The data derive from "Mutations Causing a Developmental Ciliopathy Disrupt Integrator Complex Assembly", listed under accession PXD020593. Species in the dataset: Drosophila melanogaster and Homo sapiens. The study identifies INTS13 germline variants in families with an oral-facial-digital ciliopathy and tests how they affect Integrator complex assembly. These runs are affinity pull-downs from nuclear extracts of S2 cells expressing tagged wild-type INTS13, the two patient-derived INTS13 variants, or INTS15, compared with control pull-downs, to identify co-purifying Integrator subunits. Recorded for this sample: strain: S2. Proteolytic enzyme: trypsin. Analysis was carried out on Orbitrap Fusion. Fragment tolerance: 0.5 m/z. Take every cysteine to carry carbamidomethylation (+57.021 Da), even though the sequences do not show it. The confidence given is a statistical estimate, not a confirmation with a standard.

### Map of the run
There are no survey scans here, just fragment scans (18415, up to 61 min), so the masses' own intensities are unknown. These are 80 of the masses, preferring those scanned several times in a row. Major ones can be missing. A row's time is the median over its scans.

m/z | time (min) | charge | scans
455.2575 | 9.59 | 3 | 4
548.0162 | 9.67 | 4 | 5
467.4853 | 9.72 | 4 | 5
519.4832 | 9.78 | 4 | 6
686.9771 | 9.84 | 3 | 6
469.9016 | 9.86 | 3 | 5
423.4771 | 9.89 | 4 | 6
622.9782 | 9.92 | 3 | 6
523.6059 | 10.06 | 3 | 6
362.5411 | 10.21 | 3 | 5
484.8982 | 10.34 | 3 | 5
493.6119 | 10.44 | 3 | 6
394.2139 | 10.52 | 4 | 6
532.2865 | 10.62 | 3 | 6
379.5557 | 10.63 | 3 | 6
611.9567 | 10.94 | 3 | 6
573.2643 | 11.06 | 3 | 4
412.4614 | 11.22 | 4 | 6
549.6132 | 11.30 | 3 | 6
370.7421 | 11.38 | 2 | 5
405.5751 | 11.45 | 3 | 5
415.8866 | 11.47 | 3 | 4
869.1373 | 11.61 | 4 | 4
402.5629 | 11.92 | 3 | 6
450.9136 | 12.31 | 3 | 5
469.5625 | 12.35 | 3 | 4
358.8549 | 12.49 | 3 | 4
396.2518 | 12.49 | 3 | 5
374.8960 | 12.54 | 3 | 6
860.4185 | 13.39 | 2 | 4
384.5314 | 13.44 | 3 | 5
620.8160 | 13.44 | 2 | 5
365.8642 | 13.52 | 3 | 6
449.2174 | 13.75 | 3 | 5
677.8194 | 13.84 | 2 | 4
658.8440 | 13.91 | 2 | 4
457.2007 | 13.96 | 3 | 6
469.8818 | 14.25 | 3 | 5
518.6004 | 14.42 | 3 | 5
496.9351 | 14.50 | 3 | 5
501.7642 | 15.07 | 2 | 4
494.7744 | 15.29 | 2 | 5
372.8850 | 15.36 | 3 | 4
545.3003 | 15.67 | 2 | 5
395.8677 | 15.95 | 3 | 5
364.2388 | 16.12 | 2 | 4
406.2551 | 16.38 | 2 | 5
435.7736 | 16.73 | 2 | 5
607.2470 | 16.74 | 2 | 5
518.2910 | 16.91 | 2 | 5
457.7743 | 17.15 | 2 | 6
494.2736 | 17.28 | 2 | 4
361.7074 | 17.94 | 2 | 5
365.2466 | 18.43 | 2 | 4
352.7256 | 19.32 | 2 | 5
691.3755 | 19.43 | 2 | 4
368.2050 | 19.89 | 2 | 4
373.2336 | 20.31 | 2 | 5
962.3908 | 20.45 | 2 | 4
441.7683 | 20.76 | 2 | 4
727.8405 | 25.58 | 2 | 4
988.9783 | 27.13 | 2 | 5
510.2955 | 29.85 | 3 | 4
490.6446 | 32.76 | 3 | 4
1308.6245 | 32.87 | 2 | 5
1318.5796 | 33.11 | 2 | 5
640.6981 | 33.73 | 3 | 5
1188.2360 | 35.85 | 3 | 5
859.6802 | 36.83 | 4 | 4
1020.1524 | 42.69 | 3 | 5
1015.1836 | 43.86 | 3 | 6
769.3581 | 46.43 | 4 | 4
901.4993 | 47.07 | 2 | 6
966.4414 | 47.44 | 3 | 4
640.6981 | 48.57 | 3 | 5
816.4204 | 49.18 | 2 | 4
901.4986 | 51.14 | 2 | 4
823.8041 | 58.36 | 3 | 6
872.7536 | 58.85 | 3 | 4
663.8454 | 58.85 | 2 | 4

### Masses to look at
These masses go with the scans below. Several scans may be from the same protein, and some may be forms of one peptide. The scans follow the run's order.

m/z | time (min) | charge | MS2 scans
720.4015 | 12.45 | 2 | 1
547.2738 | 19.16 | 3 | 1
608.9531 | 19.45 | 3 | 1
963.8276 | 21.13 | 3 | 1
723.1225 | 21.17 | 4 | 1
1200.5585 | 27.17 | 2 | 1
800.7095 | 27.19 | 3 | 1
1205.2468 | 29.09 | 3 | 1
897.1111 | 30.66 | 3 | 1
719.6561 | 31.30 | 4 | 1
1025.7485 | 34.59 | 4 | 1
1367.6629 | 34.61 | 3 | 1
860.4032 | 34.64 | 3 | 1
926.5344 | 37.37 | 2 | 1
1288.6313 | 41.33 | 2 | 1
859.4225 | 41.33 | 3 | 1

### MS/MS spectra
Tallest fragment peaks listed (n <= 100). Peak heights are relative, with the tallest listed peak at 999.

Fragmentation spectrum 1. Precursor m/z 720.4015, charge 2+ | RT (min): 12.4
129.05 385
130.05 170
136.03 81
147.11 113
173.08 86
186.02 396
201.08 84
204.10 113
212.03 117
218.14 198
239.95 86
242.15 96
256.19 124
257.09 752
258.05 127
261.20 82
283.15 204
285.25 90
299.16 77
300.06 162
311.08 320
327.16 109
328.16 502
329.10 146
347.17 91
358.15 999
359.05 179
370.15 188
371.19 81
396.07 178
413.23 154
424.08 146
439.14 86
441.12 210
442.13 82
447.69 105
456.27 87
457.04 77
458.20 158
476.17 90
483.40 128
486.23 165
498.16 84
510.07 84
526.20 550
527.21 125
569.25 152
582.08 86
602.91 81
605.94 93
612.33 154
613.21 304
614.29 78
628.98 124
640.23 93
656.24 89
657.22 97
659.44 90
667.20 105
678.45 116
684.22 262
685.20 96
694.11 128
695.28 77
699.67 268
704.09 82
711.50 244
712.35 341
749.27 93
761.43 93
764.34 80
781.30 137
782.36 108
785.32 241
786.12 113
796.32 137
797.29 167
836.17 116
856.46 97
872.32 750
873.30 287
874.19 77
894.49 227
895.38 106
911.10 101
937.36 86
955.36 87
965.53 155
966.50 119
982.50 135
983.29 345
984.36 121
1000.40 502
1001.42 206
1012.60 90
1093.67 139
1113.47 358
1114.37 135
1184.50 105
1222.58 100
Annotation: 129.05 [a1] | 147.11 [y1] | 201.08 [y2-NH3] | 218.14 [y2] | 347.17 [y3] | 458.20 [y4-NH3] | 569.25 [b5] | 659.44 [y6] | 711.50 [precursor-H2O^2] | 712.35 [precursor-NH3^2] | 764.34 [b7-NH3] | 781.30 [b7] | 894.49 [b8] | 895.38 [b8 13C] | 965.53 [b9] | 966.50 [b9 13C] | 1093.67 [b10] | 1222.58 [b11]
Match: RPNNSVILAQEAK, 90%
From: U5 small nuclear ribonucleoprotein 40 kDa protein (Dmel\CG3436, Q9VPL0)

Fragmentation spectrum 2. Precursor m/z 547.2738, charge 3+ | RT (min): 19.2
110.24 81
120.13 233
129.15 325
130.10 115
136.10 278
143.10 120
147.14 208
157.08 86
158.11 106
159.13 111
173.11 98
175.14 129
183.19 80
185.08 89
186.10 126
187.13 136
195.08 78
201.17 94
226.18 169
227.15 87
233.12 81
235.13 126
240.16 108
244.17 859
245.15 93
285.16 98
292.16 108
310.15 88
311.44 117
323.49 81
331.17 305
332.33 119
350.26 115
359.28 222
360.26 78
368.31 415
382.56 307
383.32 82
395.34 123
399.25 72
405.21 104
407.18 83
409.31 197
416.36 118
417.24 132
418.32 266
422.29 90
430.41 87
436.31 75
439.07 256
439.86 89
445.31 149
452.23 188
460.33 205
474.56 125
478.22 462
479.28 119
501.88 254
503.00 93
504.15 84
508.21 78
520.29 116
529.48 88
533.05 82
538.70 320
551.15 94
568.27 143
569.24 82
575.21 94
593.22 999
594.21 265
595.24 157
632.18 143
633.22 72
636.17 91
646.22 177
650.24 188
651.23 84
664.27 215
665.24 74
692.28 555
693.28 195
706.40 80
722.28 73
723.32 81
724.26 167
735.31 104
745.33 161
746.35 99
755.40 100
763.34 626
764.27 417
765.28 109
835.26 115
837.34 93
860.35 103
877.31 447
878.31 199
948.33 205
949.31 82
Annotation: 120.13 [imm F] | 129.15 [y1-H2O] | 147.14 [y1] | 183.19 [a2] | 240.16 [a3] | 244.17 [y2] | 331.17 [y3] | 382.56 [b8^2 or y7^2] | 405.21 [b4] | 439.07 [b9^2 or y8^2] | 478.22 [y4] | 479.28 [y4 13C] | 520.29 [b5] | 575.21 [y5-H2O] | 593.22 [y5] | 594.21 [y5 13C] | 646.22 [b7-H2O or b13-H2O^2] | 664.27 [b7] | 665.24 [b7 13C] | 692.28 [y6] | 693.28 [y6 13C] | 745.33 [y7-H2O or b8-H2O] | 763.34 [y7 or b8] | 877.31 [y8 or b9] | 948.33 [b10] | 949.31 [b10 13C]
Match: LPGHN[Deamidated]GSVNAVDFSPK, 95%
From: U5 small nuclear ribonucleoprotein 40 kDa protein (Dmel\CG3436, Q9VPL0)

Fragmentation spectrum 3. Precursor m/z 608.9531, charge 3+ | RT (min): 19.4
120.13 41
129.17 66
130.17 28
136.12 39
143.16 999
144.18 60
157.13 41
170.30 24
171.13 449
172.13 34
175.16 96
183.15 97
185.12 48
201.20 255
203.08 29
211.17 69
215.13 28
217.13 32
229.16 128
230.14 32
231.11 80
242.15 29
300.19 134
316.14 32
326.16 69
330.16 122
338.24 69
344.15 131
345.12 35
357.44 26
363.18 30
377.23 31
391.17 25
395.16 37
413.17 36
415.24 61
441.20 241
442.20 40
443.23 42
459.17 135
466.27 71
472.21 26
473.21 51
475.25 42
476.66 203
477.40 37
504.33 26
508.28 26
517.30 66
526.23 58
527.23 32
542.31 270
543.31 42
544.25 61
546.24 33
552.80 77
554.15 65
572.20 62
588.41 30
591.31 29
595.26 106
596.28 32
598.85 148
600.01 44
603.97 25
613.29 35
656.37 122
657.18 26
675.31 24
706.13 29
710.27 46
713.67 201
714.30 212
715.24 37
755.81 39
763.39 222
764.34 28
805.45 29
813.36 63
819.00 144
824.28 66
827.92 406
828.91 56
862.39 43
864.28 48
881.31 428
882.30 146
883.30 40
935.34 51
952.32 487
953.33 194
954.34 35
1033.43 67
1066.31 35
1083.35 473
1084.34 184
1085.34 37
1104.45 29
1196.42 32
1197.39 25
Annotation: 136.12 [imm Y] | 143.16 [a2] | 171.13 [b2] | 175.16 [y1] | 300.19 [b3] | 338.24 [y2] | 441.20 [y7^2] | 466.27 [y3] | 476.66 [y8^2] | 542.31 [y9^2] | 595.26 [y4] | 596.28 [y4 13C] | 598.85 [y10^2] | 656.37 [y11^2] | 710.27 [y5] | 713.67 [y12^2] | 763.39 [y13^2] | 819.00 [y14-H2O^2] | 824.28 [y6] | 827.92 [y14^2] | 881.31 [y7] | 882.30 [y7 13C] | 952.32 [y8] | 953.33 [y8 13C] | 1083.35 [y9] | 1084.34 [y9 13C] | 1196.42 [y10] | 1197.39 [y10 13C]
Match: AVEVDDIMAGNDEKYR, 99%
From: GH08712p (Snr1, Q24090)

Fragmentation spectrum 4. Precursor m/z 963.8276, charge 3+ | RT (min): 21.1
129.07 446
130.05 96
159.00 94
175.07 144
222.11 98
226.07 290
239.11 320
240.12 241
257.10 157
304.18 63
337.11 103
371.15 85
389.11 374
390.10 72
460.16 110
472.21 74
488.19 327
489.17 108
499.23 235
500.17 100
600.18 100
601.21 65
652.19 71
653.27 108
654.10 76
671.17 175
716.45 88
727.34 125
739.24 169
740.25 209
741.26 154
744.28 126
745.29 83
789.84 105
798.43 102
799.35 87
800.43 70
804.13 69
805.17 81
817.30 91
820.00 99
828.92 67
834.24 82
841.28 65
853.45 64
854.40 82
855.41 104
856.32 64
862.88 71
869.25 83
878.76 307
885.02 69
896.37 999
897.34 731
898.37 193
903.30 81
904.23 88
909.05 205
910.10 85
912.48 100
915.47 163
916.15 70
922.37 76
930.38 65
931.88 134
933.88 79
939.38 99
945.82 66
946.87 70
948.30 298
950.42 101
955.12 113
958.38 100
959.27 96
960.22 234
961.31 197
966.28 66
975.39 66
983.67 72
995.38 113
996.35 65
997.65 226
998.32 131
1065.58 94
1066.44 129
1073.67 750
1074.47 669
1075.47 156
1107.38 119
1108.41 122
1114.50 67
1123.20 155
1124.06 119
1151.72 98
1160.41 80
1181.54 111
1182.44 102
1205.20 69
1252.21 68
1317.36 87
Annotation: 129.07 [b2^2] | 175.07 [y1] | 239.11 [b2-H2O] | 257.10 [b2] | 337.11 [b3-NH3] | 499.23 [y4] | 500.17 [y4 13C] | 600.18 [y5] | 653.27 [y6-H2O] | 671.17 [y6] | 727.34 [b6-NH3] | 744.28 [b6] | 798.43 [b14^2] | 841.28 [b7] | 855.41 [b15^2] | 878.76 [y24^3] | 896.37 [y8] | 897.34 [y8 13C] | 909.05 [y17^2] | 912.48 [b16^2] | 948.30 [b17^2] | 995.38 [y9] | 996.35 [y9 13C] | 997.65 [b18^2] | 1066.44 [y10] | 1073.67 [y20^2] | 1123.20 [y21^2] | 1181.54 [y11] | 1182.44 [y11 13C] | 1317.36 [y24^2]
Match: KQPQYVPTMPNSSHLDAVPQATPINR, 99%
From: GH08712p (Snr1, Q24090)

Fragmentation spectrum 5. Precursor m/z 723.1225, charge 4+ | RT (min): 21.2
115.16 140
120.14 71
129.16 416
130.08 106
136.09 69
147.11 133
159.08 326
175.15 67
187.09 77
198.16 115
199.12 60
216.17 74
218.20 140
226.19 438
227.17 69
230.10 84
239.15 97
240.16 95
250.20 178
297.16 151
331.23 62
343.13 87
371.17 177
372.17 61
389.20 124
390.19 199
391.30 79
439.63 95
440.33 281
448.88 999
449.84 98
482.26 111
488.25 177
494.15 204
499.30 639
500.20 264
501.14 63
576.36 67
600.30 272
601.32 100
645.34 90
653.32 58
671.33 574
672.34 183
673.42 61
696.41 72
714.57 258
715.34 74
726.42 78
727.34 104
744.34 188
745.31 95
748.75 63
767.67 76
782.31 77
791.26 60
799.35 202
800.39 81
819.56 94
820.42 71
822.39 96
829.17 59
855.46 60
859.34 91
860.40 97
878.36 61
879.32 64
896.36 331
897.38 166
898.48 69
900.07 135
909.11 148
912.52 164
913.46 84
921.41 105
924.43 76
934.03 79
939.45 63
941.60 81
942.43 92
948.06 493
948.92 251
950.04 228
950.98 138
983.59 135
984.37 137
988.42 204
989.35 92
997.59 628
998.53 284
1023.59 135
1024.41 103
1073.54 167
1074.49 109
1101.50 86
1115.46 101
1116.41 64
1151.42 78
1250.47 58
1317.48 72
Same neutral mass as scan 4, at another charge and at about the same time. The peaks in common include that scan's b17^2, b18^2, y1, y4, y5, y6, y8 and y17^2.
Annotation: 129.16 [b2^2] | 136.09 [imm Y] | 175.15 [y1] | 239.15 [b2-H2O] | 250.20 [y4^2] | 448.88 [y8^2] | 482.26 [b4] | 499.30 [y4] | 500.20 [y4 13C] | 600.30 [y5] | 601.32 [y5 13C] | 645.34 [b5] | 653.32 [y6-H2O] | 671.33 [y6] | 672.34 [y6 13C] | 726.42 [b6-H2O] | 727.34 [b6-NH3] | 744.34 [b6] | 745.31 [b6 13C] | 782.31 [y7-NH3] | 799.35 [y7] | 800.39 [y7 13C] | 860.40 [y16^2] | 879.32 [y8-NH3] | 896.36 [y8] | 897.38 [y8 13C] | 909.11 [y17^2] | 912.52 [b16^2] | 921.41 [y25^3] | 924.43 [b8-H2O] | 942.43 [b8] | 948.06 [b17^2] | 988.42 [b18-H2O^2] | 997.59 [b18^2] | 1073.54 [b9 or y20^2]
Match: KQPQYVPTMPNSSHLDAVPQATPINR, 99%
From: GH08712p (Snr1, Q24090)

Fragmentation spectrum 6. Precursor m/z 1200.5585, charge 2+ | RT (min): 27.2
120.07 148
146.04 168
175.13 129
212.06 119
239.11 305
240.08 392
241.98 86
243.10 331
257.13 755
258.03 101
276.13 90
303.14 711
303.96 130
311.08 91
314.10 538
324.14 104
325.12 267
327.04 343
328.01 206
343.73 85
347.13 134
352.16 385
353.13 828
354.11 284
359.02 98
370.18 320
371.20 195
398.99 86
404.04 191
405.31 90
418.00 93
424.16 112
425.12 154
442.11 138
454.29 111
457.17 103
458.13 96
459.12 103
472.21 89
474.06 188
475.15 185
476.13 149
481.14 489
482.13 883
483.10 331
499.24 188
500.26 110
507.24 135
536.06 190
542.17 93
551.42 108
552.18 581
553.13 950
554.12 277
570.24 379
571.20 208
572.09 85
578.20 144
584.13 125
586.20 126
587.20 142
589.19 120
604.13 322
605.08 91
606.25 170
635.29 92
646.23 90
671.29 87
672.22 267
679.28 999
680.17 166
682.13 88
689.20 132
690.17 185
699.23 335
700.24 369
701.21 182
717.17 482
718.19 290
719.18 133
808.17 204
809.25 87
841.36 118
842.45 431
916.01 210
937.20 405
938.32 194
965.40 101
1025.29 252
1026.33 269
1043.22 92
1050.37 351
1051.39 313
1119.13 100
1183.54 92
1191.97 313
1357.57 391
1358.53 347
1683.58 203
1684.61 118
Annotation: 120.07 [imm F] | 175.13 [y1] | 239.11 [b2-H2O] | 240.08 [b2-NH3] | 257.13 [b2] | 303.14 [y2] | 352.16 [b3-H2O] | 353.13 [b3-NH3] | 354.11 [b3-NH3 13C] | 370.18 [b3] | 481.14 [b4-H2O] | 482.13 [b4-NH3] | 483.10 [b4-NH3 13C] | 499.24 [b4] | 542.17 [a5] | 552.18 [b5-H2O] | 553.13 [b5-NH3] | 554.12 [b5-NH3 13C] | 570.24 [b5] | 578.20 [y4] | 679.28 [y5] | 680.17 [y5 13C] | 699.23 [b6-H2O] | 700.24 [b6-NH3] | 701.21 [b6-NH3 13C] | 717.17 [b6] | 718.19 [b6 13C] | 808.17 [y6] | 809.25 [y6 13C] | 842.45 [y14^2] | 916.01 [y15^2] | 937.20 [y7] | 938.32 [y7 13C] | 1026.33 [b9-NH3] | 1050.37 [y8] | 1191.97 [precursor-H2O^2] | 1357.57 [y11] | 1358.53 [y11 13C] | 1683.58 [y14] | 1684.61 [y14 13C]
Match: QQIEAFPNDPPILEETCDQR, 99%
From: GH08712p (Snr1, Q24090)

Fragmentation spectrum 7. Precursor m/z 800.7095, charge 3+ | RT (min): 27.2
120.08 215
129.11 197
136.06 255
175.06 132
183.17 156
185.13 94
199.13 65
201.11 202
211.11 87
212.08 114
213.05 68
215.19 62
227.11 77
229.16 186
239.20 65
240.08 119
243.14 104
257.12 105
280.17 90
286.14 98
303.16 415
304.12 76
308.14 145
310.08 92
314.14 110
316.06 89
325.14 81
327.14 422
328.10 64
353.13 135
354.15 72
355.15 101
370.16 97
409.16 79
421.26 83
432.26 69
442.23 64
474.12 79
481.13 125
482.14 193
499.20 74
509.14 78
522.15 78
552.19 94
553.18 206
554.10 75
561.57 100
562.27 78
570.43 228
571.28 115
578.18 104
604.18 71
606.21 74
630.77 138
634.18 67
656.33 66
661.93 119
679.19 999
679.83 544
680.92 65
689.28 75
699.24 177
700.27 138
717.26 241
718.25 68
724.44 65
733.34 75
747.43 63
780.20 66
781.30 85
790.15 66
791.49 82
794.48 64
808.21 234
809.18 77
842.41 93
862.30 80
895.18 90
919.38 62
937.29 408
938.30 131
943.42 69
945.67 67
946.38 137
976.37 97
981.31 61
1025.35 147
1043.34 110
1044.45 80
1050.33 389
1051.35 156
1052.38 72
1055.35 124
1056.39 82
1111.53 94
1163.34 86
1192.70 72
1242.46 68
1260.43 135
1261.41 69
The same neutral mass as scan 6, in a different charge state and at about the same time. Recurring here: scan 6's y1, y2, y4, y5, y6, y7, y8 and y14^2.
Annotation: 120.08 [imm F] | 175.06 [y1] | 257.12 [b2] | 303.16 [y2] | 353.13 [b3-NH3] | 370.16 [b3] | 481.13 [b4-H2O] | 482.14 [b4-NH3] | 499.20 [b4] | 552.19 [b5-H2O] | 553.18 [b5-NH3] | 554.10 [b5-NH3 13C] | 578.18 [y4] | 630.77 [y10^2] | 679.19 [y5] | 689.28 [a6] | 699.24 [b6-H2O] | 717.26 [b6] | 718.25 [b6 13C] | 790.15 [y6-H2O] | 808.21 [y6] | 809.18 [y6 13C] | 842.41 [y14^2] | 937.29 [y7] | 938.30 [y7 13C] | 1025.35 [b9-H2O] | 1043.34 [b9] | 1044.45 [b9 13C] | 1050.33 [y8] | 1051.35 [y8 13C] | 1163.34 [y9] | 1242.46 [y10-H2O] | 1260.43 [y10] | 1261.41 [y10 13C]
Match: QQIEAFPNDPPILEETCDQR, 99%
From: GH08712p (Snr1, Q24090)

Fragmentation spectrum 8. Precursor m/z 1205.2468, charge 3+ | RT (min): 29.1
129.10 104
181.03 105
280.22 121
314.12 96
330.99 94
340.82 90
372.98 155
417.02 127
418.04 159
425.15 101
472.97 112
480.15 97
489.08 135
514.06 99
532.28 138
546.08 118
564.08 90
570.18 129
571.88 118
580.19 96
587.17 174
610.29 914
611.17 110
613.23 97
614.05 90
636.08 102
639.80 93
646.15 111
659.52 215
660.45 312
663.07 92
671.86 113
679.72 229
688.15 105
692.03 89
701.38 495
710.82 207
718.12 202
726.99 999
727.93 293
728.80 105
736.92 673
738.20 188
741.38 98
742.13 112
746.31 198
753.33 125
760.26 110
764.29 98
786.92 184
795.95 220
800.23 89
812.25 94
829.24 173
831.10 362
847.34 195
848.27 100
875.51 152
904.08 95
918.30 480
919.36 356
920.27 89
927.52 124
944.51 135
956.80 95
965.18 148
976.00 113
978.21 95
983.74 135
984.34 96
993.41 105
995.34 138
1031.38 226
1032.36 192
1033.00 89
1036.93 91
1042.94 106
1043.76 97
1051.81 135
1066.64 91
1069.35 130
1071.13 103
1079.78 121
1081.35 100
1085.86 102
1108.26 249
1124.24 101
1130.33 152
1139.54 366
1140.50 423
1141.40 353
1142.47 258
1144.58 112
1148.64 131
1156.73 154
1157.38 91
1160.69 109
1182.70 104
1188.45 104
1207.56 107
Annotation: 181.03 [a2] | 417.02 [b4] | 489.08 [y4] | 610.29 [b11^2] | 613.23 [b6-H2O] | 760.26 [b7] | 831.10 [y8 or y16^2] | 847.34 [b8] | 848.27 [b8 13C] | 875.51 [b16^2] | 918.30 [y9] | 919.36 [y9 13C] | 1031.38 [y10] | 1139.54 [y22-H2O^2] | 1148.64 [y22^2]
Match: HAAHTLESPFQVTAVCFGDTGEQVISGGIDNEVK, 99%
From: U5 small nuclear ribonucleoprotein 40 kDa protein (Dmel\CG3436, Q9VPL0)

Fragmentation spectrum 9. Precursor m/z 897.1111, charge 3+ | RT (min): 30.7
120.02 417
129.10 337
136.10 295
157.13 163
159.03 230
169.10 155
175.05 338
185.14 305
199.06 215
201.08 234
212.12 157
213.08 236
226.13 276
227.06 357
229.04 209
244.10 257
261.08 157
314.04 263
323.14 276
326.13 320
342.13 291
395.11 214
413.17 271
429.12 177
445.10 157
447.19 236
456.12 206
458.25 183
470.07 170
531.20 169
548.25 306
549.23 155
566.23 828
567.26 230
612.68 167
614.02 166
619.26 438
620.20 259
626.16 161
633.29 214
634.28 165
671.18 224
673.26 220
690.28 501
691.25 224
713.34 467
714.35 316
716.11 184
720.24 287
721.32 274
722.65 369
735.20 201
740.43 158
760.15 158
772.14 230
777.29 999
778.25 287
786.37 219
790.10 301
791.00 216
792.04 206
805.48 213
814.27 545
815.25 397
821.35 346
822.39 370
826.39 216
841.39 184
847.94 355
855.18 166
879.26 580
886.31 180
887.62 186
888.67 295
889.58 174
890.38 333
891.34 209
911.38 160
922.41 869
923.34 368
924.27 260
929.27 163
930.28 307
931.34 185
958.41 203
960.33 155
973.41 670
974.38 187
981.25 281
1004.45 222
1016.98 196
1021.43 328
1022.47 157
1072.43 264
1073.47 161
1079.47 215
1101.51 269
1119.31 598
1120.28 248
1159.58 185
Annotation: 136.10 [imm Y] | 175.05 [y1] | 185.14 [b2] | 314.04 [b3] | 429.12 [b4] | 531.20 [y4-NH3] | 548.25 [y4] | 619.26 [y5] | 671.18 [b6] | 720.24 [y6] | 821.35 [y7] | 922.41 [y8] | 923.34 [y8 13C] | 958.41 [b9] | 1004.45 [y9-NH3] | 1021.43 [y9] | 1022.47 [y9 13C]
Match: ALEDLESAEAINPDEAVTTTAPLYR, 99%
From: Tumor suppressor protein 101 (TSG101, Q9VVA7)

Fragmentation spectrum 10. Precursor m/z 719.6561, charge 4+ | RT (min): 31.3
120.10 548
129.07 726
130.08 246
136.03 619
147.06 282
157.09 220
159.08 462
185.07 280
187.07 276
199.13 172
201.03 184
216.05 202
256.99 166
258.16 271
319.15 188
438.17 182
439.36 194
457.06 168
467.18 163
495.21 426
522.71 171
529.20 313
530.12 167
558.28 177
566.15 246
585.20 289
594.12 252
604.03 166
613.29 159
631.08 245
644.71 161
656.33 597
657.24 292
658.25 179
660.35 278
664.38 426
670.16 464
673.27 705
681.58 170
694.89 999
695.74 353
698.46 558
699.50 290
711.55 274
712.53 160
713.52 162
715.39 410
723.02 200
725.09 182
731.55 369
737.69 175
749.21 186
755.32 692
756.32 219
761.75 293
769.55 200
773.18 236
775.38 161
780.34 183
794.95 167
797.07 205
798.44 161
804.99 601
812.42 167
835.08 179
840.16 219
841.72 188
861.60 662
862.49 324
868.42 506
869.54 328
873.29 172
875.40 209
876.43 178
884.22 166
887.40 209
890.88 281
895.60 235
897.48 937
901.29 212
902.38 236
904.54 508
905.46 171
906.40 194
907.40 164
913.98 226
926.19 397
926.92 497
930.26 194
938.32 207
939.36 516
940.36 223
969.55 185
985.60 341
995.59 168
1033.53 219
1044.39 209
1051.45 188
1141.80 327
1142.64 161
Annotation: 120.10 [imm F] | 129.07 [y1-H2O] | 136.03 [imm Y] | 147.06 [y1] | 159.08 [a2] | 187.07 [b2] | 216.05 [a3] | 438.17 [y3] | 467.18 [a6] | 495.21 [b6] | 585.20 [y4] | 656.33 [y5] | 657.24 [y5 13C] | 670.16 [b20^3 or y12^2] | 715.39 [precursor-H2O^4] | 755.32 [y6] | 756.32 [y6 13C] | 769.55 [b15^2] | 804.99 [b16^2] | 812.42 [y14^2] | 861.60 [b17^2] | 868.42 [y7] | 869.54 [y7 13C] | 897.48 [y25^3] | 906.40 [b10] | 926.19 [y26^3] | 939.36 [y8] | 940.36 [y8 13C] | 985.60 [y17^2] | 1051.45 [b11-H2O] | 1141.80 [y20^2]
Match: VSGGGHVAQIYAIRQAISKALVAFYQK, 99%
From: Small ribosomal subunit protein uS9 (RpS16, Q9W237)

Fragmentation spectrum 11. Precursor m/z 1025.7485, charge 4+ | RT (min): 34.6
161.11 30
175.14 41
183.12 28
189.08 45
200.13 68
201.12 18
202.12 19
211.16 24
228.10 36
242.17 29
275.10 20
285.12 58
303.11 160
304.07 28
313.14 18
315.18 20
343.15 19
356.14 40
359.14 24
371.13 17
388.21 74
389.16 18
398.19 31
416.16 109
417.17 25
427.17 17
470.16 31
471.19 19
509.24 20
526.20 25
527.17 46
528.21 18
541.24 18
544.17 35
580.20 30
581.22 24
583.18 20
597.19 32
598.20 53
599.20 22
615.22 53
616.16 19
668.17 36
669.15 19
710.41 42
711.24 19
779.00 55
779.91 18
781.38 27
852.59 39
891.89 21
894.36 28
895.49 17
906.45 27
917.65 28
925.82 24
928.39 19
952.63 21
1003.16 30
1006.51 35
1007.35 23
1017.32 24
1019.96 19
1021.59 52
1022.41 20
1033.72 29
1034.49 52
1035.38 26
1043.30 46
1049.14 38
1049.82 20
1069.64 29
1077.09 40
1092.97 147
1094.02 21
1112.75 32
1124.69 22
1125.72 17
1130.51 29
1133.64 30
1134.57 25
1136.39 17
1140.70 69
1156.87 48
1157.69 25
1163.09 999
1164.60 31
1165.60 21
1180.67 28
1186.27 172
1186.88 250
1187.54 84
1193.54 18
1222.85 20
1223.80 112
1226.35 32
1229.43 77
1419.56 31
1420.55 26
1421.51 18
Annotation: 161.11 [a2] | 175.14 [y1] | 189.08 [b2] | 275.10 [a3] | 285.12 [b3-H2O] | 303.11 [b3] | 398.19 [b4-H2O] | 416.16 [b4] | 417.17 [b4 13C] | 526.20 [b5-H2O] | 544.17 [b5] | 615.22 [b6] | 616.16 [b6 13C] | 781.38 [y7] | 894.36 [y8] | 895.49 [y8 13C] | 1003.16 [y18^2] | 1092.97 [y29^3] | 1186.27 [y32^3]
Match: TSNLQAPIMQLEGHEGEIFTAEFHPEGELLLSSGFDR, 99%
From: U5 small nuclear ribonucleoprotein 40 kDa protein (Dmel\CG3436, Q9VPL0)

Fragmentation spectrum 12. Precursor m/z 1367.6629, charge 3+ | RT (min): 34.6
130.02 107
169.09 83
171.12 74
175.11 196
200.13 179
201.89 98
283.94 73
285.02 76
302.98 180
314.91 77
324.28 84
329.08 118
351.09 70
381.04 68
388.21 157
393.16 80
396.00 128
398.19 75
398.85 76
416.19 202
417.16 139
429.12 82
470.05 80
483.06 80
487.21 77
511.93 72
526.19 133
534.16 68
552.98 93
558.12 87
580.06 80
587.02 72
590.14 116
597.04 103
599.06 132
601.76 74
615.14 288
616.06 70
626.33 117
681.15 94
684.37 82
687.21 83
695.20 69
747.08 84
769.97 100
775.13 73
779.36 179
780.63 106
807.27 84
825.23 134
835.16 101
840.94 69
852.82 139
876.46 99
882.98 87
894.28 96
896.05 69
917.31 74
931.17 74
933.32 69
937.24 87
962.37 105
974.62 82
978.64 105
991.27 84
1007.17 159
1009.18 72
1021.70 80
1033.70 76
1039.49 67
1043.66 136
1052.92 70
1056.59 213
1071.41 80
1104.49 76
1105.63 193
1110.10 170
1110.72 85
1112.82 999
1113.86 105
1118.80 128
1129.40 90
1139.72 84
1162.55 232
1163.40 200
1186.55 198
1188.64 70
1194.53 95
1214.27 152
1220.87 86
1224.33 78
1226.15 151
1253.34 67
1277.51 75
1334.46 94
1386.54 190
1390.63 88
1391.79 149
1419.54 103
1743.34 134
Annotation: 175.11 [y1] | 285.02 [b3-H2O] | 302.98 [b3] | 398.19 [b4-H2O] | 416.19 [b4] | 526.19 [b5-H2O] | 597.04 [b6-H2O or y11^2] | 615.14 [b6] | 616.06 [b6 13C] | 695.20 [b7-NH3] | 807.27 [b8-H2O] | 825.23 [b8 or b15^2] | 894.28 [y8] | 1007.17 [y9] | 1039.49 [b19-H2O^2] | 1162.55 [y31^3] | 1188.64 [y21-H2O^2] | 1226.15 [y22^2] | 1419.54 [y13] | 1743.34 [y31^2]
Match: TSNLQAPIMQLEGHEGEIFTAEFHPEGELLLSSGFDR via the M+1 peak, 90%
From: U5 small nuclear ribonucleoprotein 40 kDa protein (Dmel\CG3436, Q9VPL0)

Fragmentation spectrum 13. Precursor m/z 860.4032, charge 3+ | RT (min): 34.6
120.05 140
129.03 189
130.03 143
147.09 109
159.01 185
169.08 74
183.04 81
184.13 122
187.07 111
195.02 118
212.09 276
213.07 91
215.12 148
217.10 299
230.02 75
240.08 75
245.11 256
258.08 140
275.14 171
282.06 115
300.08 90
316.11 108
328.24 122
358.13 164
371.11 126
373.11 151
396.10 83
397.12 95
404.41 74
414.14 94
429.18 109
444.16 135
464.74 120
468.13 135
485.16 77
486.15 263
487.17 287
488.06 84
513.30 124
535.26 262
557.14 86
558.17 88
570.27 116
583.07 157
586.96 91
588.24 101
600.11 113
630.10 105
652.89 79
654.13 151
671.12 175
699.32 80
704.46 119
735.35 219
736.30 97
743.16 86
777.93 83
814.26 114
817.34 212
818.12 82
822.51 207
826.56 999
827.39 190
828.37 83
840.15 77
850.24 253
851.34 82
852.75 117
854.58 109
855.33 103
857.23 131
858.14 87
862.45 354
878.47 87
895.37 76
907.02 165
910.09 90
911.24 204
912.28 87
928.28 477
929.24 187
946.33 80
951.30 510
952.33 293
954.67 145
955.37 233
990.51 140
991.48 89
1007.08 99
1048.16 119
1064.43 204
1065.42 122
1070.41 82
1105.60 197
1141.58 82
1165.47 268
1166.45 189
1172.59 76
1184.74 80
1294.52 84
Annotation: 120.05 [imm F] | 147.09 [y1] | 159.01 [imm W] | 195.02 [b2-NH3] | 212.09 [b2] | 258.08 [y2-NH3] | 275.14 [y2] | 282.06 [b3-NH3] | 396.10 [b4-H2O] | 404.41 [y3] | 414.14 [b4] | 485.16 [b5] | 535.26 [y4] | 583.07 [b6-NH3 or y10^2] | 586.96 [b11^2] | 600.11 [b6] | 654.13 [b7-NH3] | 671.12 [b7] | 704.46 [y12^2] | 735.35 [y6] | 736.30 [y6 13C] | 777.93 [y13^2] | 826.56 [y14^2] | 840.15 [b8-NH3] | 850.24 [y7] | 851.34 [y7 13C] | 854.58 [precursor-H2O^3] | 857.23 [b8] | 858.14 [b8 13C] | 911.24 [b9-NH3] | 912.28 [b9-NH3 13C] | 928.28 [b9] | 929.24 [b9 13C] | 951.30 [y8] | 952.33 [y8 13C] | 990.51 [y17^2] | 1048.16 [y18^2] | 1064.43 [y9] | 1065.42 [y9 13C] | 1165.47 [y10] | 1166.45 [y10 13C] | 1172.59 [b11] | 1184.74 [y21^2] | 1294.52 [y11]
Match: NPSDADAWAPFLETLTDAEMEKK, 99%
From: GH08712p (Snr1, Q24090)

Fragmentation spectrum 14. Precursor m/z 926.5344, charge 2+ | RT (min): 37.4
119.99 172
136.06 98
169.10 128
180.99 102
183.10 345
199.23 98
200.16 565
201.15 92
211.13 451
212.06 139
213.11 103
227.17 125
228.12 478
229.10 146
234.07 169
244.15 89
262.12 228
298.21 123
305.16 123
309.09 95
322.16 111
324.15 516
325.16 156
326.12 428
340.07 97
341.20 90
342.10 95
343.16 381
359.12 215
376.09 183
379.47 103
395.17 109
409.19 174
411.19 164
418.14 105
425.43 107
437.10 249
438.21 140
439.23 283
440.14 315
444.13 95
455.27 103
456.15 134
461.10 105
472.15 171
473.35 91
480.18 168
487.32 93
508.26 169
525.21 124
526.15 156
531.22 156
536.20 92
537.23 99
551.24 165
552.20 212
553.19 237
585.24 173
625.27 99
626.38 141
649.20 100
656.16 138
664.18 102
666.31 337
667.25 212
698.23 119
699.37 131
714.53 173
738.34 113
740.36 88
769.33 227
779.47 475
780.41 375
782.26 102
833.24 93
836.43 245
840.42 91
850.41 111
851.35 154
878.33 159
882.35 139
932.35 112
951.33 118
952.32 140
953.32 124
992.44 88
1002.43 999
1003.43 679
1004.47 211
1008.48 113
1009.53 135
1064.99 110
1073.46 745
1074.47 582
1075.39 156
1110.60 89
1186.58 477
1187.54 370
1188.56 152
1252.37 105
Annotation: 200.16 [a2] | 211.13 [b2-NH3] | 228.12 [b2] | 234.07 [y2] | 305.16 [y3] | 326.12 [b3-NH3] | 343.16 [b3] | 418.14 [y4] | 440.14 [b4] | 525.21 [a5] | 531.22 [y5] | 536.20 [b5-NH3] | 553.19 [b5] | 626.38 [y6-H2O] | 649.20 [b6-NH3] | 666.31 [b6] | 779.47 [b7] | 850.41 [b8] | 1002.43 [y9] | 1003.43 [y9 13C] | 1073.46 [y10] | 1074.47 [y10 13C] | 1186.58 [y11] | 1187.54 [y11 13C]
Match: NIDPLLLAPTCILLASK, 99%
From: Cyclin-C (CycC, P25008)

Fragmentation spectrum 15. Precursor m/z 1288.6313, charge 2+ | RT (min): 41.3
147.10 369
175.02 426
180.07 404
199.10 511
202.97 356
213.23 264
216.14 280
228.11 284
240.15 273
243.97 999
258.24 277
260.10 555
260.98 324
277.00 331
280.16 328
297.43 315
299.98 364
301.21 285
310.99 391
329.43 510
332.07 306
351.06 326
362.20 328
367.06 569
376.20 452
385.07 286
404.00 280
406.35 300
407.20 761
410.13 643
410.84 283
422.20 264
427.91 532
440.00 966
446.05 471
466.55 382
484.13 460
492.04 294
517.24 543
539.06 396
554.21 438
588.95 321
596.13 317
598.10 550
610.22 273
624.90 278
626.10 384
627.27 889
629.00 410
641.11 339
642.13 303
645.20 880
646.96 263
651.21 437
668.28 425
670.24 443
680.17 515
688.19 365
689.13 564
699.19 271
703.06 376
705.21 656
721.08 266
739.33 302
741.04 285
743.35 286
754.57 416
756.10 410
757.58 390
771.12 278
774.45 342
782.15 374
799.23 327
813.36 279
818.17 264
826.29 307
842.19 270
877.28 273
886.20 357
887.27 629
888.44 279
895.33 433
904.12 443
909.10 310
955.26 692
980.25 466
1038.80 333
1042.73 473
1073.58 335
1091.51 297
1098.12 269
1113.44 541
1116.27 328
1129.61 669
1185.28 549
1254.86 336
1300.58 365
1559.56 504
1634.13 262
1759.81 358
Annotation: 175.02 [y1] | 332.07 [b3] | 404.00 [y3] | 517.24 [y4] | 645.20 [y5] | 705.21 [b6] | 774.45 [y6] | 818.17 [b7] | 877.28 [a8] | 887.27 [y7] | 888.44 [y7 13C] | 1185.28 [y10]
Match: AEMLEMLSIMQNLNALEQLNDR, 90%
From: RE57643p (CG3361, Q494L8)

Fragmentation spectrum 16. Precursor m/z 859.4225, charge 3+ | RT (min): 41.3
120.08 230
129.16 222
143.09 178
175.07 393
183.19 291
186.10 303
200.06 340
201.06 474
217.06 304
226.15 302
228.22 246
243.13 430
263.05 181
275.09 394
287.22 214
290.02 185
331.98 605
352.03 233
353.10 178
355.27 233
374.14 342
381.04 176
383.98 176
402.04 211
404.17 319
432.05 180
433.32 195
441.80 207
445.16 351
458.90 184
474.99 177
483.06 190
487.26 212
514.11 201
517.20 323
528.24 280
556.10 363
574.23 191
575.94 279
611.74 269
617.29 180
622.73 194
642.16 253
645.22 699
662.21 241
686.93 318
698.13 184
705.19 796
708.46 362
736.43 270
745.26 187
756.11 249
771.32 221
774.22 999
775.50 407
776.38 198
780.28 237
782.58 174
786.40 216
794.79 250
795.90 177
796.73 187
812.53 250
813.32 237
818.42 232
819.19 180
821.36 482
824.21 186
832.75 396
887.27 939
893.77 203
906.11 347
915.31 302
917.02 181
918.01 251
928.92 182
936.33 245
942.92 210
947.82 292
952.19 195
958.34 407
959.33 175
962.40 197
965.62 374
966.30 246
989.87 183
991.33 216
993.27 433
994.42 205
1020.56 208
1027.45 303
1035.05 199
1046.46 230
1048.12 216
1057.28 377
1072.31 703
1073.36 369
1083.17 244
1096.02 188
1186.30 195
Same neutral mass as scan 15, in a different charge state and at about the same time. Shared peaks include scan 15's b6, b7, y1, y3, y4, y5, y6 and y7.
Annotation: 175.07 [y1] | 201.06 [b2] | 290.02 [y2] | 331.98 [b3] | 404.17 [y3] | 445.16 [b4] | 517.20 [y4] | 556.10 [b5-H2O] | 574.23 [b5] | 645.22 [y5] | 705.19 [b6] | 774.22 [y6] | 818.42 [b7] | 887.27 [y7] | 936.33 [y16^2] | 958.34 [y8] | 959.33 [y8 13C] | 966.30 [b17^2] | 1072.31 [y9] | 1073.36 [y9 13C]
Match: AEMLEMLSIMQNLNALEQLNDR, 99%
From: RE57643p (CG3361, Q494L8)

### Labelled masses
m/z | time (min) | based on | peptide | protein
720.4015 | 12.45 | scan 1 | RPNNSVILAQEAK | U5 small nuclear ribonucleoprotein 40 kDa protein (Q9VPL0)
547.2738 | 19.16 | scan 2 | LPGHN[Deamidated]GSVNAVDFSPK | U5 small nuclear ribonucleoprotein 40 kDa protein (Q9VPL0)
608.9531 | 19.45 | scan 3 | AVEVDDIMAGNDEKYR | Snr1
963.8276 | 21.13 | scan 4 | KQPQYVPTMPNSSHLDAVPQATPINR | Snr1
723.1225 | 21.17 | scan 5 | KQPQYVPTMPNSSHLDAVPQATPINR | Snr1
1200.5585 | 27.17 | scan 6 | QQIEAFPNDPPILEETCDQR | Snr1
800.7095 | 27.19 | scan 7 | QQIEAFPNDPPILEETCDQR | Snr1
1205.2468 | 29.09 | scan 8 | HAAHTLESPFQVTAVCFGDTGEQVISGGIDNEVK | U5 small nuclear ribonucleoprotein 40 kDa protein (Q9VPL0)
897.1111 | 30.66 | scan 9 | ALEDLESAEAINPDEAVTTTAPLYR | TSG101
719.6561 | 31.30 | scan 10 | VSGGGHVAQIYAIRQAISKALVAFYQK | RpS16
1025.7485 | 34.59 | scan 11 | TSNLQAPIMQLEGHEGEIFTAEFHPEGELLLSSGFDR | U5 small nuclear ribonucleoprotein 40 kDa protein (Q9VPL0)
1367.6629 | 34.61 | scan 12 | TSNLQAPIMQLEGHEGEIFTAEFHPEGELLLSSGFDR via the M+1 peak | U5 small nuclear ribonucleoprotein 40 kDa protein (Q9VPL0)
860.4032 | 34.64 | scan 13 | NPSDADAWAPFLETLTDAEMEKK | Snr1
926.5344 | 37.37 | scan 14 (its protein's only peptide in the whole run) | NIDPLLLAPTCILLASK | CycC (rests on one peptide)
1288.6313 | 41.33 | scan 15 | AEMLEMLSIMQNLNALEQLNDR | RE57643p (Q494L8)
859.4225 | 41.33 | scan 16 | AEMLEMLSIMQNLNALEQLNDR | RE57643p (Q494L8)

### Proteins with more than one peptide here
- Scans 1, 2, 8, 11 and 12: 4 peptides of U5 small nuclear ribonucleoprotein 40 kDa protein (Dmel\CG3436, Q9VPL0). These scans cover residues 5-17, 41-77, 174-207 and 312-327 of its 347 residues.
- Scans 3, 4, 5, 6, 7 and 13: 4 peptides of GH08712p (Snr1, Q24090). These scans cover residues 78-93, 112-137, 227-246 and 327-349 of its 370 residues.